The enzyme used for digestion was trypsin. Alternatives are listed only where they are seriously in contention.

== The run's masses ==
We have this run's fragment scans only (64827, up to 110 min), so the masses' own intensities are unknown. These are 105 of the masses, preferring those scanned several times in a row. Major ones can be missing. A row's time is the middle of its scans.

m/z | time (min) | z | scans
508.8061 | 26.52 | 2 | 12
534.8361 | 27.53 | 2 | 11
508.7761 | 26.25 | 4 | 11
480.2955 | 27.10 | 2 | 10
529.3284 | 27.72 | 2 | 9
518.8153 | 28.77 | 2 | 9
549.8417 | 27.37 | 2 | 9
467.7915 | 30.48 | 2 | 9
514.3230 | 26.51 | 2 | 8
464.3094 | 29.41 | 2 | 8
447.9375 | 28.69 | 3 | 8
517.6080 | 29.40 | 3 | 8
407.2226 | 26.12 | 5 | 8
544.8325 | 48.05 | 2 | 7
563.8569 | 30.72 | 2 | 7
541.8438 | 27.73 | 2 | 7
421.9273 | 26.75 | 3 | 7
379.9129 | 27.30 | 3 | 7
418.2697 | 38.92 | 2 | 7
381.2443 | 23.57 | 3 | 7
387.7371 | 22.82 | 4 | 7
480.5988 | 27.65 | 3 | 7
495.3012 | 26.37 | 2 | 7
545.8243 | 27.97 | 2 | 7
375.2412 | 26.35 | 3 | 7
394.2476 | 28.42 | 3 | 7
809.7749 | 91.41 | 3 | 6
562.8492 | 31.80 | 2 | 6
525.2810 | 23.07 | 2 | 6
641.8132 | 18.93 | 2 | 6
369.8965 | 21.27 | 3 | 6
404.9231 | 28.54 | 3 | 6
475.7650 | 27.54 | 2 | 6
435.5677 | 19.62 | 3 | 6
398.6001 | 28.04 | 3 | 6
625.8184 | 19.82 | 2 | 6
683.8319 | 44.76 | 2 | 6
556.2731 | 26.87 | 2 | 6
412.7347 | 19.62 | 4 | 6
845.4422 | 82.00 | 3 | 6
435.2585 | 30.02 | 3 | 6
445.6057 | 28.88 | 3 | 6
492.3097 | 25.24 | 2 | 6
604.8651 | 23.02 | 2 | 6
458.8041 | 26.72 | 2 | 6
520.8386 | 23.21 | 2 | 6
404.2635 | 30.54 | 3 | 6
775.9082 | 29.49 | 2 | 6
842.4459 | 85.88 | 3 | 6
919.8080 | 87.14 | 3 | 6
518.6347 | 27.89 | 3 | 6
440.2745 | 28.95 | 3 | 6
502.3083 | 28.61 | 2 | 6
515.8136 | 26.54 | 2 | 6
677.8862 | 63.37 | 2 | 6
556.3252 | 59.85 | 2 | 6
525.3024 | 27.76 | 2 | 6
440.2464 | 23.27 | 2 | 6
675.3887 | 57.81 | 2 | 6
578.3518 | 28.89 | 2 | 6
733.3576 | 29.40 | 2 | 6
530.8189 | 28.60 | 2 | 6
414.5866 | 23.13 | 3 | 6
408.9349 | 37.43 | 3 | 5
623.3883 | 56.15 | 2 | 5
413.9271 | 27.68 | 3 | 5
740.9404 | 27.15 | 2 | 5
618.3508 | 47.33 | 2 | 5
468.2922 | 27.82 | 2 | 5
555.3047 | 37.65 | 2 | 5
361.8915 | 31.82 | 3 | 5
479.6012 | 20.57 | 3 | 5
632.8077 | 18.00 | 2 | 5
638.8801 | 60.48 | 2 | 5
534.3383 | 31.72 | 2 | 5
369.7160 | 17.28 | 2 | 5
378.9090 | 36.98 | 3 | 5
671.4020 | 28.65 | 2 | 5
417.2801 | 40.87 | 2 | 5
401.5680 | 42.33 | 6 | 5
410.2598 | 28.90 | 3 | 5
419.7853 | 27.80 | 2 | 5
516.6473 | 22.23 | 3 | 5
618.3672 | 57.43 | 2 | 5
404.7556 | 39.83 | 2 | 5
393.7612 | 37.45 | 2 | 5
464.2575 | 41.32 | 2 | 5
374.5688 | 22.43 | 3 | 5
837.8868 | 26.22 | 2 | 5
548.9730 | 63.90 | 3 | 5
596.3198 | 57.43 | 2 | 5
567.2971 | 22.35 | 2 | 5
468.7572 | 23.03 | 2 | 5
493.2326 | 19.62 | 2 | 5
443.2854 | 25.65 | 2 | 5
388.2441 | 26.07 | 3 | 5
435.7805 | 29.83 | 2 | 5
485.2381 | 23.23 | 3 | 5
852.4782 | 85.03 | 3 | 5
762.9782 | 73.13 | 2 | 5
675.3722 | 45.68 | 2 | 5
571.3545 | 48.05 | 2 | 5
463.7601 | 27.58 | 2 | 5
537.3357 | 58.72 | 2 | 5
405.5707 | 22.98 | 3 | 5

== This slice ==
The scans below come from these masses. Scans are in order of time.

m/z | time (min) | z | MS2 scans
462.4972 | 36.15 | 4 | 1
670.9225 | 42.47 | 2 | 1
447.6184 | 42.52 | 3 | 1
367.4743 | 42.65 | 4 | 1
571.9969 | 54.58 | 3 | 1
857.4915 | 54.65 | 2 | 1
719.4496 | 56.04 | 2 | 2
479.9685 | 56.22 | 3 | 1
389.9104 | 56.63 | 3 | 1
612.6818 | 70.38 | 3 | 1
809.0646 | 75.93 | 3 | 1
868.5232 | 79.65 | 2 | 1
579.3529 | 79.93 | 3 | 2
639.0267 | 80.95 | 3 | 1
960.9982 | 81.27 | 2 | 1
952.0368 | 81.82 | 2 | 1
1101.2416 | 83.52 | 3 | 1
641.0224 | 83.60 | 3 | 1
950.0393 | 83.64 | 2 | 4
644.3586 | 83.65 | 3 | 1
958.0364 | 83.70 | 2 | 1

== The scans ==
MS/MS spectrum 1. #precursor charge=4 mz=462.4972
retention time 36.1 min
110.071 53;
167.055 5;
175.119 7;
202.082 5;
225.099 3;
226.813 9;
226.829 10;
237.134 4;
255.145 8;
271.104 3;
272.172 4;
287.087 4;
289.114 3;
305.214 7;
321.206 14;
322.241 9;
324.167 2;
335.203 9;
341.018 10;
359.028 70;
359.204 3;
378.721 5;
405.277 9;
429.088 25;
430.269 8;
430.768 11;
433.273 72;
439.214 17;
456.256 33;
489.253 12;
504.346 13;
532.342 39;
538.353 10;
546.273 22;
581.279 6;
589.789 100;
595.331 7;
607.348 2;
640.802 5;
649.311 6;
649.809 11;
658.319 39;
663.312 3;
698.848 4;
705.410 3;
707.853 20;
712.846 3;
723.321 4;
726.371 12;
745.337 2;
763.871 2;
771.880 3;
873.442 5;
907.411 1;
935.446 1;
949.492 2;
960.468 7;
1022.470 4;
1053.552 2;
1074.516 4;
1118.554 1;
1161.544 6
What each peak is:
175.119,y1
272.172,y2
359.204,y3
456.256,y4
489.253,y8(2+)
546.273,y9(2+)
589.789,y10(2+)
658.319,y11(2+)
439.214,y11(3+)
707.853,y12(2+)
433.273,b1
532.342,b2
335.203,b3(2+)
378.721,b4(2+)
255.145,y2-17
595.331,y5-17
726.371,y6-17
873.442,y7-17
960.468,y8-17
1074.516,y9-17
1161.544,y10-17
581.279,y10-17(2+)
649.311,y11-18(2+)
649.809,y11-17(2+)
698.848,y12-18(2+)
405.277,a1
504.346,a2
202.082,SN internal
225.099,HS internal
237.134,VH internal
271.104,SNS-18 internal
289.114,SNS internal
324.167,VHS internal
110.071,H immonium
305.214,tag ion
Rank 1: (tmtpro)-QVHSNSFMRPSPR - 0.99

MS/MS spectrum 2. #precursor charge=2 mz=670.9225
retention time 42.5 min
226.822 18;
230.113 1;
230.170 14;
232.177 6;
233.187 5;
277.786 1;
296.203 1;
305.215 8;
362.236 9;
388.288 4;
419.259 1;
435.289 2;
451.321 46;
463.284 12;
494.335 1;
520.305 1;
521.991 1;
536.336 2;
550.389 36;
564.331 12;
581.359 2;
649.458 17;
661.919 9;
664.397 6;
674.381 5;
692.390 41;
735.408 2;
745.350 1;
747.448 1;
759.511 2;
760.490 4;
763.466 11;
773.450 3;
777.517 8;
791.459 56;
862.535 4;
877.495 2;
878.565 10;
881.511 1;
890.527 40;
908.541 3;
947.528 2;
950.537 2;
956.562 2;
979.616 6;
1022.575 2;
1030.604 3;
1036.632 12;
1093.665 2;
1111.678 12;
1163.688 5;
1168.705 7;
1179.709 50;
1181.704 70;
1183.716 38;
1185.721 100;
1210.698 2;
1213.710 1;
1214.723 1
What each peak is:
451.321,y1
550.389,y2
649.458,y3
777.517,y4
878.565,y5
979.616,y6
362.236,b1
463.284,b2
564.331,b3
692.390,b4
791.459,b5
890.527,b6
759.511,y4-18
760.490,y4-17
674.381,b4-18
773.450,b5-18
435.289,a2
536.336,a3
664.397,a4
763.466,a5
862.535,a6
661.919,precursor-18(2+)
230.113,TQ internal
305.215,tag ion
Rank 1: (tmtpro)-GTTQVVK(tmtpro) - 0.99

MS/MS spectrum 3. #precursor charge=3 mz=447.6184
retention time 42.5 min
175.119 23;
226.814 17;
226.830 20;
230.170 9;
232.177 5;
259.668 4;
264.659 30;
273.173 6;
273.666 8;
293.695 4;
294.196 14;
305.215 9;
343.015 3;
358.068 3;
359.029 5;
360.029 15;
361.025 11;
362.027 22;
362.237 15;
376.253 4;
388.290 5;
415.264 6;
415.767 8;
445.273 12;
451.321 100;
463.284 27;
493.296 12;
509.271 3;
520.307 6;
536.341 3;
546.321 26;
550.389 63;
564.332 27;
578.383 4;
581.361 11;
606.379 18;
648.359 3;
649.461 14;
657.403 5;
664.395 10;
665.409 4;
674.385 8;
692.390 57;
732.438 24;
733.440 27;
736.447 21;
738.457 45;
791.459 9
Same neutral mass as scan 2, at another charge and at about the same time. The peaks in common include scan 2's b1, b2, b3, b4, b5, y1, y2 and y3.
What each peak is:
451.321,y1
550.389,y2
649.461,y3
362.237,b1
463.284,b2
564.332,b3
692.390,b4
791.459,b5
445.273,b2-18
546.321,b3-18
674.385,b4-18
536.341,a3
664.395,a4
305.215,tag ion
Rank 1: (tmtpro)-GTTQVVK(tmtpro) - 0.99

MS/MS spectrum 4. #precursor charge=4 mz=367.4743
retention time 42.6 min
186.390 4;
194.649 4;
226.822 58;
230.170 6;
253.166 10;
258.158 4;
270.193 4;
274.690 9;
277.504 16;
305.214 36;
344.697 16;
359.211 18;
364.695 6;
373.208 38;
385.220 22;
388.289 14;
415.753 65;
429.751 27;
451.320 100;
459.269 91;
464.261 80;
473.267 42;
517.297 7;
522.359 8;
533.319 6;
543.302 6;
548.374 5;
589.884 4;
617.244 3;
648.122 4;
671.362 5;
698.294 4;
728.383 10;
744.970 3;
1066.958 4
What each peak is:
451.320,y1
522.359,y2
270.193,b2
385.220,b3
344.697,b5(2+)
373.208,b6(2+)
429.751,b7(2+)
473.267,b8(2+)
533.319,y7-17(2+)
253.166,b2-17
671.362,b5-17
728.383,b6-17
364.695,b6-17(2+)
464.261,b8-18(2+)
305.214,tag ion
Rank 1: IRDFRGLSAK(tmtpro) - 0.99

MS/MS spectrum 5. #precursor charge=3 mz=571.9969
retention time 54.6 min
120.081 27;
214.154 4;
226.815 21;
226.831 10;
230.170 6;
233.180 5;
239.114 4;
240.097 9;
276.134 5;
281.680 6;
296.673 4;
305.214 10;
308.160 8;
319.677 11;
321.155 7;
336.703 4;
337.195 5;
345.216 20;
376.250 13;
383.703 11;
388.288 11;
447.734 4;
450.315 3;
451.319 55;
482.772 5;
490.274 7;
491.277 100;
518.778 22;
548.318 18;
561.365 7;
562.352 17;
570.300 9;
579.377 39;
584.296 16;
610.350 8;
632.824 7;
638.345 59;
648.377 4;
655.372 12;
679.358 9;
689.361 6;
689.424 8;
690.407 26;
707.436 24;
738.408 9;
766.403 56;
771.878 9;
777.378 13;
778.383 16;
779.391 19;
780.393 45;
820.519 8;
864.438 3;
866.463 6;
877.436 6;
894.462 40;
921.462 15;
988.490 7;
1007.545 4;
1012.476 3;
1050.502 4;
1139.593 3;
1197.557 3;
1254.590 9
What each peak is:
451.319,y1
579.377,y2
707.436,y3
820.519,y4
376.250,b1
491.277,b2
638.345,b3
766.403,b4
894.462,b5
1007.545,b6
561.365,y2-18
562.352,y2-17
281.680,y2-17(2+)
689.424,y3-18
690.407,y3-17
877.436,b5-17
610.350,a3
738.408,a4
866.463,a5
276.134,FQ internal
120.081,F immonium
305.214,tag ion
Rank 1: (tmtpro)-ADFQQIQQK(tmtpro) - 0.99

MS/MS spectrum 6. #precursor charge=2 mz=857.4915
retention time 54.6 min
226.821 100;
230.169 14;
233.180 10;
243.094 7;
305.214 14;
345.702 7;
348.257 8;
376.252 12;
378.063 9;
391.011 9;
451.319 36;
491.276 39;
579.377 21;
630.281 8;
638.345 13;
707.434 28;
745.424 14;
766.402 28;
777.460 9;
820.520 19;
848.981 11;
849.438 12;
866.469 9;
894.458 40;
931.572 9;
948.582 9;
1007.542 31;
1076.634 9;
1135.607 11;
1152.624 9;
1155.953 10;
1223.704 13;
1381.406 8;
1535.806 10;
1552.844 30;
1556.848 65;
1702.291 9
Same neutral mass as scan 5, at another charge and at about the same time. The peaks in common include that scan's b3, b4, b5, b6, y1, y2, y3 and y4.
What each peak is:
451.319,y1
579.377,y2
707.434,y3
820.520,y4
948.582,y5
1076.634,y6
1223.704,y7
376.252,b1
491.276,b2
638.345,b3
766.402,b4
894.458,b5
1007.542,b6
1135.607,b7
348.257,a1
866.469,a5
848.981,precursor-17(2+)
305.214,tag ion
Rank 1: (tmtpro)-ADFQQIQQK(tmtpro) - 0.99

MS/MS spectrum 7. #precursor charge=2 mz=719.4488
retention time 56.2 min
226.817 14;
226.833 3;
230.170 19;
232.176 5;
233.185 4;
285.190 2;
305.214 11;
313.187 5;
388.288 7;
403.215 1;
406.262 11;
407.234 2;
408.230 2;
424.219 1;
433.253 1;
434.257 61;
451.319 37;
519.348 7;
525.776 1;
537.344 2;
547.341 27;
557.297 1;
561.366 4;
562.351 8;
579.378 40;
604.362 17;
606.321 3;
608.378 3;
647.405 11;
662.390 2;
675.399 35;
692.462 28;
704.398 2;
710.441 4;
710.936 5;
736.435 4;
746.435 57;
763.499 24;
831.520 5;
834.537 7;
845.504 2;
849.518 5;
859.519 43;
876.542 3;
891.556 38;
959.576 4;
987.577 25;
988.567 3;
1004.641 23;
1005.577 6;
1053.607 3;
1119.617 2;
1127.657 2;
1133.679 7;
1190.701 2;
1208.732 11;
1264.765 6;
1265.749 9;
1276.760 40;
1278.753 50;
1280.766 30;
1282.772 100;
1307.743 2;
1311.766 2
What each peak is:
451.319,y1
579.378,y2
692.462,y3
763.499,y4
834.537,y5
891.556,y6
1004.641,y7
434.257,b1
547.341,b2
604.362,b3
675.399,b4
746.435,b5
859.519,b6
987.577,b7
561.366,y2-18
562.351,y2-17
406.262,a1
519.348,a2
647.405,a4
831.520,a6
710.441,precursor-18(2+)
710.936,precursor-17(2+)
313.187,AIQ internal
305.214,tag ion
Rank 1: (tmtpro)-EIGAAIQK(tmtpro) - 0.99

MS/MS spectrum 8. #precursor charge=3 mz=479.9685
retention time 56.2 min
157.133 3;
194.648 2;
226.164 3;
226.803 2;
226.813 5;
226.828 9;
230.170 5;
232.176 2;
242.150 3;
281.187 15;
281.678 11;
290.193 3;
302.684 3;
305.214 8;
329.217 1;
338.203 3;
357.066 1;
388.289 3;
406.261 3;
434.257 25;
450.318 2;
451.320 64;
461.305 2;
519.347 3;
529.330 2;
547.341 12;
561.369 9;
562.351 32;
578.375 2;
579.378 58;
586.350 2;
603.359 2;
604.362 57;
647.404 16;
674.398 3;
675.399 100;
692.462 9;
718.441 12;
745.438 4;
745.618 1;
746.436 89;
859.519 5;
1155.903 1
The same neutral mass as scan 7, in a different charge state and at about the same time. Recurring here: that scan's b2, b3, b4, b5, b6, y1, y2 and y3.
What each peak is:
451.320,y1
226.164,y1(2+)
579.378,y2
290.193,y2(2+)
692.462,y3
434.257,b1
547.341,b2
604.362,b3
675.399,b4
746.436,b5
859.519,b6
561.369,y2-18
562.351,y2-17
281.678,y2-17(2+)
529.330,b2-18
586.350,b3-18
406.261,a1
519.347,a2
647.404,a4
718.441,a5
242.150,IQ internal
305.214,tag ion
Rank 1: (tmtpro)-EIGAAIQK(tmtpro) - 0.99

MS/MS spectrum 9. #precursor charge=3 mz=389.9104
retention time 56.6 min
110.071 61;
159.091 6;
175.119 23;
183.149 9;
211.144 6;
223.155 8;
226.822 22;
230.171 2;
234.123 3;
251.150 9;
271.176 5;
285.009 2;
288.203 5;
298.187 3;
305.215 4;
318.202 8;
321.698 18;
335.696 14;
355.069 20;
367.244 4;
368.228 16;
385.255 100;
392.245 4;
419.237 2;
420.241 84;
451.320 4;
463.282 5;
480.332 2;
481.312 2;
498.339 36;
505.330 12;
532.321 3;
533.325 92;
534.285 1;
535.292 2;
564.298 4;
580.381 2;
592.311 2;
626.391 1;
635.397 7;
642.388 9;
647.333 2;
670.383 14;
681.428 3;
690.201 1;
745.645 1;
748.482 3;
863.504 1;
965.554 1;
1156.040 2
What each peak is:
175.119,y1
288.203,y2
385.255,y3
498.339,y4
635.397,y5
318.202,y5(2+)
748.482,y6
420.241,b1
533.325,b2
670.383,b3
335.696,b3(2+)
271.176,y2-17
367.244,y3-18
368.228,y3-17
480.332,y4-18
481.312,y4-17
505.330,a2
642.388,a3
183.149,IP-28 internal
211.144,IP internal
223.155,LH-28 internal
251.150,LH internal
110.071,H immonium
305.215,tag ion
Rank 1: (tmtpro)-DLHIPIR - 0.99

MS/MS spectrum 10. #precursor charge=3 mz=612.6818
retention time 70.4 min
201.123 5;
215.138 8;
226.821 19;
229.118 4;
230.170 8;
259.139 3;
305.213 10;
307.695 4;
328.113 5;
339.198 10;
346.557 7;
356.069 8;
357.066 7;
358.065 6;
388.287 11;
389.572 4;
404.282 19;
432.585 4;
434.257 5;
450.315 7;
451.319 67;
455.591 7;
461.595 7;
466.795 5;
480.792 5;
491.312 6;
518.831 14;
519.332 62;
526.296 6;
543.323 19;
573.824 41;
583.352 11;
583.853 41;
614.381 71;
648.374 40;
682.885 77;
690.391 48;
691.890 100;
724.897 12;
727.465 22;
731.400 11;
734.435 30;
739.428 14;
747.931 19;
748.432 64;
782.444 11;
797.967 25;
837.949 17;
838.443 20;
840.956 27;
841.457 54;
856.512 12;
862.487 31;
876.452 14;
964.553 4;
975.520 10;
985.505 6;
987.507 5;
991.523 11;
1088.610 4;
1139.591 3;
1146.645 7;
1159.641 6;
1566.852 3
What each peak is:
543.323,y5
690.391,y6
876.452,y8
975.520,y9
1088.610,y10
1159.641,y11
339.198,b3(2+)
748.432,b4
480.792,b6(2+)
1146.645,b8
573.824,b8(2+)
259.139,y2-17
526.296,y5-17
731.400,b4-17
305.213,tag ion
Rank 1: (tmtpro)-TRDALVADFPGLTR - 0.90

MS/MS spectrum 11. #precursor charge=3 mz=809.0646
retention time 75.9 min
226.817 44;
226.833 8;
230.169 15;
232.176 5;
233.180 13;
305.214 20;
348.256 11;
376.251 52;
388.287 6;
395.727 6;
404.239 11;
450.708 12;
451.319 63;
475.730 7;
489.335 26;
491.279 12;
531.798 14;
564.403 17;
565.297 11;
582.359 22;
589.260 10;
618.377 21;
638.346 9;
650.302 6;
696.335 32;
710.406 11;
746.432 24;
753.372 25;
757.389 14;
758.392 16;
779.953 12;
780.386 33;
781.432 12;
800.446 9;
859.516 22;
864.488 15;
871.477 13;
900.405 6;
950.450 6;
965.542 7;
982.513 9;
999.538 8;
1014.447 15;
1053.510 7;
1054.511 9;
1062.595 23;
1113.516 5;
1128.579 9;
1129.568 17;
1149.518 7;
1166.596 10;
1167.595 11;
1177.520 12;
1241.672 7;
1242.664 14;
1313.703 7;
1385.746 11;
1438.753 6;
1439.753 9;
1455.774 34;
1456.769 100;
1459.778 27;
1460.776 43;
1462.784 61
What each peak is:
451.319,y1
582.359,y2
710.406,y3
404.239,y4(2+)
864.488,y5
965.542,y6
1062.595,y7
531.798,y7(2+)
376.251,b1
491.279,b2
638.346,b3
753.372,b4
900.405,b5
1014.447,b6
1177.520,b7
395.727,y4-17(2+)
950.450,b6-64
1113.516,b7-64
348.256,a1
1149.518,a7
305.214,tag ion
Rank 1: (tmtpro)-ADFDM(ox)NYWPTGPQMK(tmtpro) - 0.99

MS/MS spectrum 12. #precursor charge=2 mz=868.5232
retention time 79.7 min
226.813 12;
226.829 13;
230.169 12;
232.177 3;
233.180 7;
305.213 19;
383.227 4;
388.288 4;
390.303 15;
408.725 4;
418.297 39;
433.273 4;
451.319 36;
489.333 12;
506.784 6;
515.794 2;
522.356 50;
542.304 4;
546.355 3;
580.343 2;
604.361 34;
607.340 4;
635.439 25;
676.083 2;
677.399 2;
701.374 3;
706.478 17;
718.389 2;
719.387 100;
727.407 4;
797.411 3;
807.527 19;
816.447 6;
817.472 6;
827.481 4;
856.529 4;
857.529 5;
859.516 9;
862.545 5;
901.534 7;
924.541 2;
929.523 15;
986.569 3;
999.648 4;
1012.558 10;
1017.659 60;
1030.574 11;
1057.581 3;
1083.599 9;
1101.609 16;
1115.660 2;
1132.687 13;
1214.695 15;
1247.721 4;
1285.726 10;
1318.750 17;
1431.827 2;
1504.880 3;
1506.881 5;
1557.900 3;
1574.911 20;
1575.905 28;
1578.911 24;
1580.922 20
What each peak is:
451.319,y1
522.356,y2
635.439,y3
706.478,y4
807.527,y5
1017.659,y7
1132.687,y8
1247.721,y9
1318.750,y10
418.297,b1
489.333,b2
604.361,b3
719.387,b4
816.447,b5
929.523,b6
1030.574,b7
1101.609,b8
1214.695,b9
1285.726,b10
999.648,y7-18
1115.660,y8-17
701.374,b4-18
1012.558,b7-18
1083.599,b8-18
390.303,a1
901.534,a6
859.516,precursor-18(2+)
383.227,PLTA internal
305.213,tag ion
Rank 1: (tmtpro)-IADDPLTAIAK(tmtpro) - 0.99

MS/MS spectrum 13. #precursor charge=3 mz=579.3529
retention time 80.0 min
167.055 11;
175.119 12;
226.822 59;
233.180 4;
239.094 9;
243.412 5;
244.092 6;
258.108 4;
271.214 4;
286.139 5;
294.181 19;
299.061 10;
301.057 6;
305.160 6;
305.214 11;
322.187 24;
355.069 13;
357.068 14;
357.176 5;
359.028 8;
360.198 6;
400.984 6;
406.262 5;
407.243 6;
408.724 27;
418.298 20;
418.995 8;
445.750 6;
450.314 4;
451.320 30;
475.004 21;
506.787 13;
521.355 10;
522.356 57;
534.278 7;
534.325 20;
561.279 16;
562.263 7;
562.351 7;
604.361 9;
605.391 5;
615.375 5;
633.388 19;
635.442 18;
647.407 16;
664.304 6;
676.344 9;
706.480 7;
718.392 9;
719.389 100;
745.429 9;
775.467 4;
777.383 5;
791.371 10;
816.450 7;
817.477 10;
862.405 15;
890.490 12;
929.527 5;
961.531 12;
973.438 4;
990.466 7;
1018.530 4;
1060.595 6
The same neutral mass as scan 12, at another charge and at about the same time. The peaks in common include that scan's b3, b4, b5, b6, y1, y2, y3 and y4.
What each peak is:
451.320,y1
522.356,y2
635.442,y3
706.480,y4
418.298,b1
604.361,b3
719.389,b4
816.450,b5
929.527,b6
305.214,tag ion
Rank 1: (tmtpro)-IADDPLTAIAK(tmtpro) - 0.99
Likely co-fragmented peptide: (tmtpro)-LSQLQADMEQLR (3+), giving y1 175.119, b3 633.388, y5 676.344, y6 791.371, y7 862.405, y8 990.466, b7 1060.595

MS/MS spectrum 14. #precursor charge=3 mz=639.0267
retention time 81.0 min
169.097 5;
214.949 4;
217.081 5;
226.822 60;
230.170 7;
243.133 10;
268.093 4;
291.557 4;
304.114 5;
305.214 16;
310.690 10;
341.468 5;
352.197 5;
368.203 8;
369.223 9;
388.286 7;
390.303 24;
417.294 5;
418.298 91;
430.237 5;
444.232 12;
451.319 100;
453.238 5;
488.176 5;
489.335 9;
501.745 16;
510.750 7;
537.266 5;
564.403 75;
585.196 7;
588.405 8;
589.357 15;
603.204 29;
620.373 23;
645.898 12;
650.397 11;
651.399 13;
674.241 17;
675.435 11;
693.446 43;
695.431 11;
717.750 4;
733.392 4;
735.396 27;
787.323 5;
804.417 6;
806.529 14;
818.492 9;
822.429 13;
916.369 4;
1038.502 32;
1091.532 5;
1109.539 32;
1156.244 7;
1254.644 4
What each peak is:
451.319,y1
564.403,y2
693.446,y3
806.529,y4
418.298,b1
620.373,b2
735.396,b3
822.429,b4
1038.502,b6
1109.539,b7
675.435,y3-18
804.417,b4-18
1091.532,b7-18
390.303,a1
217.081,TD internal
243.133,LE internal
304.114,DST internal
305.214,tag ion
Rank 1: (tmtpro)-IW(ox)DSTDALELK(tmtpro) - 0.90

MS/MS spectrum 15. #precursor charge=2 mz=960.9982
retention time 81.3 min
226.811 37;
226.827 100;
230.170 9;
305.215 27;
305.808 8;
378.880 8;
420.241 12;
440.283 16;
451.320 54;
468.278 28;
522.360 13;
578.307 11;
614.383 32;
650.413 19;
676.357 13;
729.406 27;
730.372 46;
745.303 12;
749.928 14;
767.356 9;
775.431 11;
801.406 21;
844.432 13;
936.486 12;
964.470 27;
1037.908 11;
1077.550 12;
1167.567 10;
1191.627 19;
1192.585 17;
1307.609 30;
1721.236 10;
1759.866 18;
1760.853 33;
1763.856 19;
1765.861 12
What each peak is:
451.320,y1
614.383,y2
729.406,y3
844.432,y4
1191.627,y7
468.278,b1
730.372,b3
801.406,b4
964.470,b5
1077.550,b6
1192.585,b7
1307.609,b8
440.283,a1
305.215,tag ion
Rank 1: (tmtpro)-YFDAYLN(deam)DYK(tmtpro) - 0.99

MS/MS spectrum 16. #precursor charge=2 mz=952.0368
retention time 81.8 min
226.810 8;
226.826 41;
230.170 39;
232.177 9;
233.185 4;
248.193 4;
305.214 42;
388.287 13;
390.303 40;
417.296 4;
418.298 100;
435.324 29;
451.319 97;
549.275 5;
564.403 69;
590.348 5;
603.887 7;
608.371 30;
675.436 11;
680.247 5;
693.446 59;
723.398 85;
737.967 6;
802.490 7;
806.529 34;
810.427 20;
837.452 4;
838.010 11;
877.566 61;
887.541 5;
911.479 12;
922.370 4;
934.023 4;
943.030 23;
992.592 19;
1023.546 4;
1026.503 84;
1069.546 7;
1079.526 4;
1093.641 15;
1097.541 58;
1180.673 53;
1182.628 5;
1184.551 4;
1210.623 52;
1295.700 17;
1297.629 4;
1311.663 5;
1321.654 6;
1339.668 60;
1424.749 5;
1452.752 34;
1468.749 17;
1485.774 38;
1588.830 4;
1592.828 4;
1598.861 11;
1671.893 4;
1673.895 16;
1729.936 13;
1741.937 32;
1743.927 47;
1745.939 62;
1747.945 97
Against scan 14, this peptide measures about 12.00 Da lighter. Recurring here: that scan's b1, y1, y2, y3 and y4. Moved by the same mass: that scan's b2 to 608.371, b3 to 723.398, b4 to 810.427, b6 to 1026.503, b7 to 1097.541.
What each peak is:
451.319,y1
564.403,y2
693.446,y3
806.529,y4
877.566,y5
992.592,y6
1093.641,y7
1180.673,y8
1295.700,y9
1485.774,y10
418.298,b1
608.371,b2
723.398,b3
810.427,b4
911.479,b5
1026.503,b6
1097.541,b7
1210.623,b8
1339.668,b9
1452.752,b10
675.436,y3-18
1468.749,y10-17
1079.526,b7-18
1321.654,b9-18
390.303,a1
1069.546,a7
1182.628,a8
1424.749,a10
943.030,precursor-18(2+)
305.214,tag ion
Rank 1: (tmtpro)-IW(kyn)DSTDALELK(tmtpro) - 0.90

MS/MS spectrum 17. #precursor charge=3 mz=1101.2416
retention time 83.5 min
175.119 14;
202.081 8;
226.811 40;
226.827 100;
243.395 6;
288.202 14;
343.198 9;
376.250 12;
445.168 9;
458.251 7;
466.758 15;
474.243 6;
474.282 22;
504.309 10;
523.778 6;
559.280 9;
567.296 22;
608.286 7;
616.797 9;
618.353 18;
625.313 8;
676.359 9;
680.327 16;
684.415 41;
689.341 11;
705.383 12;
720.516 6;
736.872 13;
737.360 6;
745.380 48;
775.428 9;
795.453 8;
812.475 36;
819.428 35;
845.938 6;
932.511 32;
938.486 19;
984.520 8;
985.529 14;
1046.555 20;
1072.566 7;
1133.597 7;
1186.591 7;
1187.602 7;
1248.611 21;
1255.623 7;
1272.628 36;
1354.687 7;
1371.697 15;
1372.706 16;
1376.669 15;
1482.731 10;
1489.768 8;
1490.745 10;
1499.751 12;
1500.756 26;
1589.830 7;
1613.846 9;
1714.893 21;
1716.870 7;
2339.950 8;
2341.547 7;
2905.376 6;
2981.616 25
What each peak is:
175.119,y1
288.202,y2
474.282,y3
684.415,y5
812.475,y6
984.520,y8
1272.628,y11
1371.697,y12
1499.751,y13
376.250,b1
504.309,b2
618.353,b3
705.383,b4
819.428,b5
932.511,b6
1046.555,b7
1248.611,b9
1376.669,b10
1489.768,b11
795.453,y6-17
1482.731,y13-17
202.081,NS internal
343.198,TLQ internal
445.168,NSDQ internal
1372.706,y12 isotope
Rank 1: (tmtpro)-AQNSNLNSDQLVTLQVSNSGDQPLWLR - 0.99

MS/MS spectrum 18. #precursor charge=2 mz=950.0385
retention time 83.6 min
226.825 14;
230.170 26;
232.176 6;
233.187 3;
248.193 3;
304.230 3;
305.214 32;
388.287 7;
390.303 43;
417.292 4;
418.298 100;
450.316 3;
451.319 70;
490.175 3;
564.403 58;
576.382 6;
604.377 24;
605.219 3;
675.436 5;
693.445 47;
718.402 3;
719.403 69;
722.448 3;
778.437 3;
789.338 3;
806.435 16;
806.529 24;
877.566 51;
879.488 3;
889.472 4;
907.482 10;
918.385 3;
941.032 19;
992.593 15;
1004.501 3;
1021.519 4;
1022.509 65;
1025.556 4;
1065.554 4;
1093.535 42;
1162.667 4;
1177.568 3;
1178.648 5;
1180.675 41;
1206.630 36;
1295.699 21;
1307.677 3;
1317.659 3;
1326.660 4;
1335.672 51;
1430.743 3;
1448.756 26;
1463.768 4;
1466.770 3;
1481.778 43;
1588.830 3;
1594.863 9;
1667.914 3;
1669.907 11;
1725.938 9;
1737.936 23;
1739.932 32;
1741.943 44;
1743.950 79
Against scan 16, the neutral mass is about 4.00 Da lighter. The peaks in common include that scan's y1, y2, y3, y4, y5, y6, y8 and y9. Shifted by that mass: scan 16's b2 to 604.377, b3 to 719.403, b4 to 806.435, b5 to 907.482, b6 to 1022.509.
What each peak is:
451.319,y1
564.403,y2
693.445,y3
806.529,y4
877.566,y5
992.593,y6
1180.675,y8
1295.699,y9
1481.778,y10
418.298,b1
604.377,b2
719.403,b3
806.435,b4
907.482,b5
1022.509,b6
1206.630,b8
1335.672,b9
1448.756,b10
675.436,y3-18
1162.667,y8-18
1463.768,y10-18
889.472,b5-18
1004.501,b6-18
1317.659,b9-18
1430.743,b10-18
390.303,a1
576.382,a2
778.437,a4
879.488,a5
1307.677,a9
941.032,precursor-18(2+)
305.214,tag ion
Rank 1: (tmtpro)-IWDSTDALELK(tmtpro) - 0.99

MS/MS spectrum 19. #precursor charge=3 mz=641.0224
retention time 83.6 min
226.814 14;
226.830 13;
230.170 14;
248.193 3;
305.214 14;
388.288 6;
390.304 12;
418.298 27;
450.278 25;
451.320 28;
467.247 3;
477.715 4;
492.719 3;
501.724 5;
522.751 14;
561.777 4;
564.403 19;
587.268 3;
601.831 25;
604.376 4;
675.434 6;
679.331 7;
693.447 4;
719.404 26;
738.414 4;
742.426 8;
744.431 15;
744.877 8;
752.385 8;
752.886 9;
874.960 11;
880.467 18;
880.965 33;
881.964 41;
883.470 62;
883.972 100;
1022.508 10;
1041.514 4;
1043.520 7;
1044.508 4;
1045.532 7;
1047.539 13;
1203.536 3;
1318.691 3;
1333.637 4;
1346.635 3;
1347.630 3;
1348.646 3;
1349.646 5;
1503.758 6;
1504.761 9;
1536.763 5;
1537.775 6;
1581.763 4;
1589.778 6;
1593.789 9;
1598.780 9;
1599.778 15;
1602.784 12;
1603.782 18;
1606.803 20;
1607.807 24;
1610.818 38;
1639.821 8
What each peak is: no assignments
Rank 1: not identified

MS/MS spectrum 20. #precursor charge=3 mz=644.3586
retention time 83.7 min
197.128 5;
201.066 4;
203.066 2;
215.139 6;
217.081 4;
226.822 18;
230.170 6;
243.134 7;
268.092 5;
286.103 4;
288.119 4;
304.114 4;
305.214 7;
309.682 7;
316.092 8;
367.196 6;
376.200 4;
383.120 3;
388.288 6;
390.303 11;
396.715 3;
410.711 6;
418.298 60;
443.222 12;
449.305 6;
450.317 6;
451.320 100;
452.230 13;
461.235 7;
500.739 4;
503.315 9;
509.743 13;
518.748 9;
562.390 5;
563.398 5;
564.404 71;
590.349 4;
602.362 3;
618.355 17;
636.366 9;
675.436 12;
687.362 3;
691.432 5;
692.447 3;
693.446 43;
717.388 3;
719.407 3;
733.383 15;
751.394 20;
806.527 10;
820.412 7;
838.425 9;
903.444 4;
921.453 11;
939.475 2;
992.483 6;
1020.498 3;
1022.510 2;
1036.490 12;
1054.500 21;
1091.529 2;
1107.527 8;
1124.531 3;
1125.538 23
Against scan 18, the neutral mass is about 31.99 Da heavier. Shared peaks include that scan's b1, y1, y2, y3 and y4. Moved by the same mass: scan 18's b2 to 636.366, b3 to 751.394, b4 to 838.425, b5 to 939.475, b6 to 1054.500.
What each peak is:
451.320,y1
564.404,y2
693.446,y3
806.527,y4
418.298,b1
636.366,b2
751.394,b3
838.425,b4
939.475,b5
1054.500,b6
1125.538,b7
675.436,y3-18
618.355,b2-18
733.383,b3-18
820.412,b4-18
1036.490,b6-18
1107.527,b7-18
390.303,a1
203.066,DS internal
215.139,LE-28 internal
217.081,TD internal
243.134,LE internal
286.103,DST-18 internal
288.119,TDA internal
304.114,DST internal
305.214,tag ion
Rank 1: (tmtpro)-IW(diox)DSTDALELK(tmtpro) - 0.90

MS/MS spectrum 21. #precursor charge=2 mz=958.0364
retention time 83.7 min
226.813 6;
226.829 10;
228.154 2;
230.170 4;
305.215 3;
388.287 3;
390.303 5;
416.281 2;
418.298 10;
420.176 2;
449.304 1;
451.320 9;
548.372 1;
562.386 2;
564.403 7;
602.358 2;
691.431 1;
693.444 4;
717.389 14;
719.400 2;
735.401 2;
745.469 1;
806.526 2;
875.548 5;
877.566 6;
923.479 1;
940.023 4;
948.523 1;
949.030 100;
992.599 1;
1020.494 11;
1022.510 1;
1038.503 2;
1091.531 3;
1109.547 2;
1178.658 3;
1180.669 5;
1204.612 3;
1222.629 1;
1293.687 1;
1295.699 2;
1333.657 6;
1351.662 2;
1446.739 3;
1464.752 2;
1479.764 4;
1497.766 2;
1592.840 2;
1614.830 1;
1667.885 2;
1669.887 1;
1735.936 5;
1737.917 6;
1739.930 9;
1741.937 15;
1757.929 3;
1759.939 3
The same neutral mass as scan 14, in a different charge state, but 3 min later. Shared peaks include that scan's b1, b3, b6, b7, y1, y2, y3 and y4.
What each peak is:
451.320,y1
564.403,y2
693.444,y3
806.526,y4
877.566,y5
992.599,y6
1180.669,y8
1295.699,y9
1497.766,y10
418.298,b1
735.401,b3
923.479,b5
1038.503,b6
1109.547,b7
1222.629,b8
1351.662,b9
1464.752,b10
1479.764,y10-18
602.358,b2-18
717.389,b3-18
1020.494,b6-18
1091.531,b7-18
1204.612,b8-18
1333.657,b9-18
1446.739,b10-18
390.303,a1
949.030,precursor-18(2+)
305.215,tag ion
Rank 1: (tmtpro)-IW(ox)DSTDALELK(tmtpro) - 0.90

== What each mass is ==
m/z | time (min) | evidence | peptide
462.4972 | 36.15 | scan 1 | (tmtpro)-QVHSNSFMRPSPR
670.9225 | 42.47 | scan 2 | (tmtpro)-GTTQVVK(tmtpro)
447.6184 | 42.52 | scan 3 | (tmtpro)-GTTQVVK(tmtpro)
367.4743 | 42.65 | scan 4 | IRDFRGLSAK(tmtpro)
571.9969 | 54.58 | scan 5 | (tmtpro)-ADFQQIQQK(tmtpro)
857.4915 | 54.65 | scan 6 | (tmtpro)-ADFQQIQQK(tmtpro)
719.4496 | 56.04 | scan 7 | (tmtpro)-EIGAAIQK(tmtpro)
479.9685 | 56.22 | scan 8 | (tmtpro)-EIGAAIQK(tmtpro)
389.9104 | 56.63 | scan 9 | (tmtpro)-DLHIPIR
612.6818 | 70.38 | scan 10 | (tmtpro)-TRDALVADFPGLTR
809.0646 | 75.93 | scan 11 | (tmtpro)-ADFDM(ox)NYWPTGPQMK(tmtpro)
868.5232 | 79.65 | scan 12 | (tmtpro)-IADDPLTAIAK(tmtpro)
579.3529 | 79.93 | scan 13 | (tmtpro)-IADDPLTAIAK(tmtpro)
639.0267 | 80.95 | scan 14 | (tmtpro)-IW(ox)DSTDALELK(tmtpro)
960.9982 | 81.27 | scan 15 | (tmtpro)-YFDAYLN(deam)DYK(tmtpro)
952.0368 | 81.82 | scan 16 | (tmtpro)-IW(kyn)DSTDALELK(tmtpro)
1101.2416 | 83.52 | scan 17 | (tmtpro)-AQNSNLNSDQLVTLQVSNSGDQPLWLR
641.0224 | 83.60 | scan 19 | unlabelled
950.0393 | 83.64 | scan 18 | (tmtpro)-IWDSTDALELK(tmtpro)
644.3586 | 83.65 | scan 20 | (tmtpro)-IW(diox)DSTDALELK(tmtpro)
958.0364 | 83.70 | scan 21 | (tmtpro)-IW(ox)DSTDALELK(tmtpro)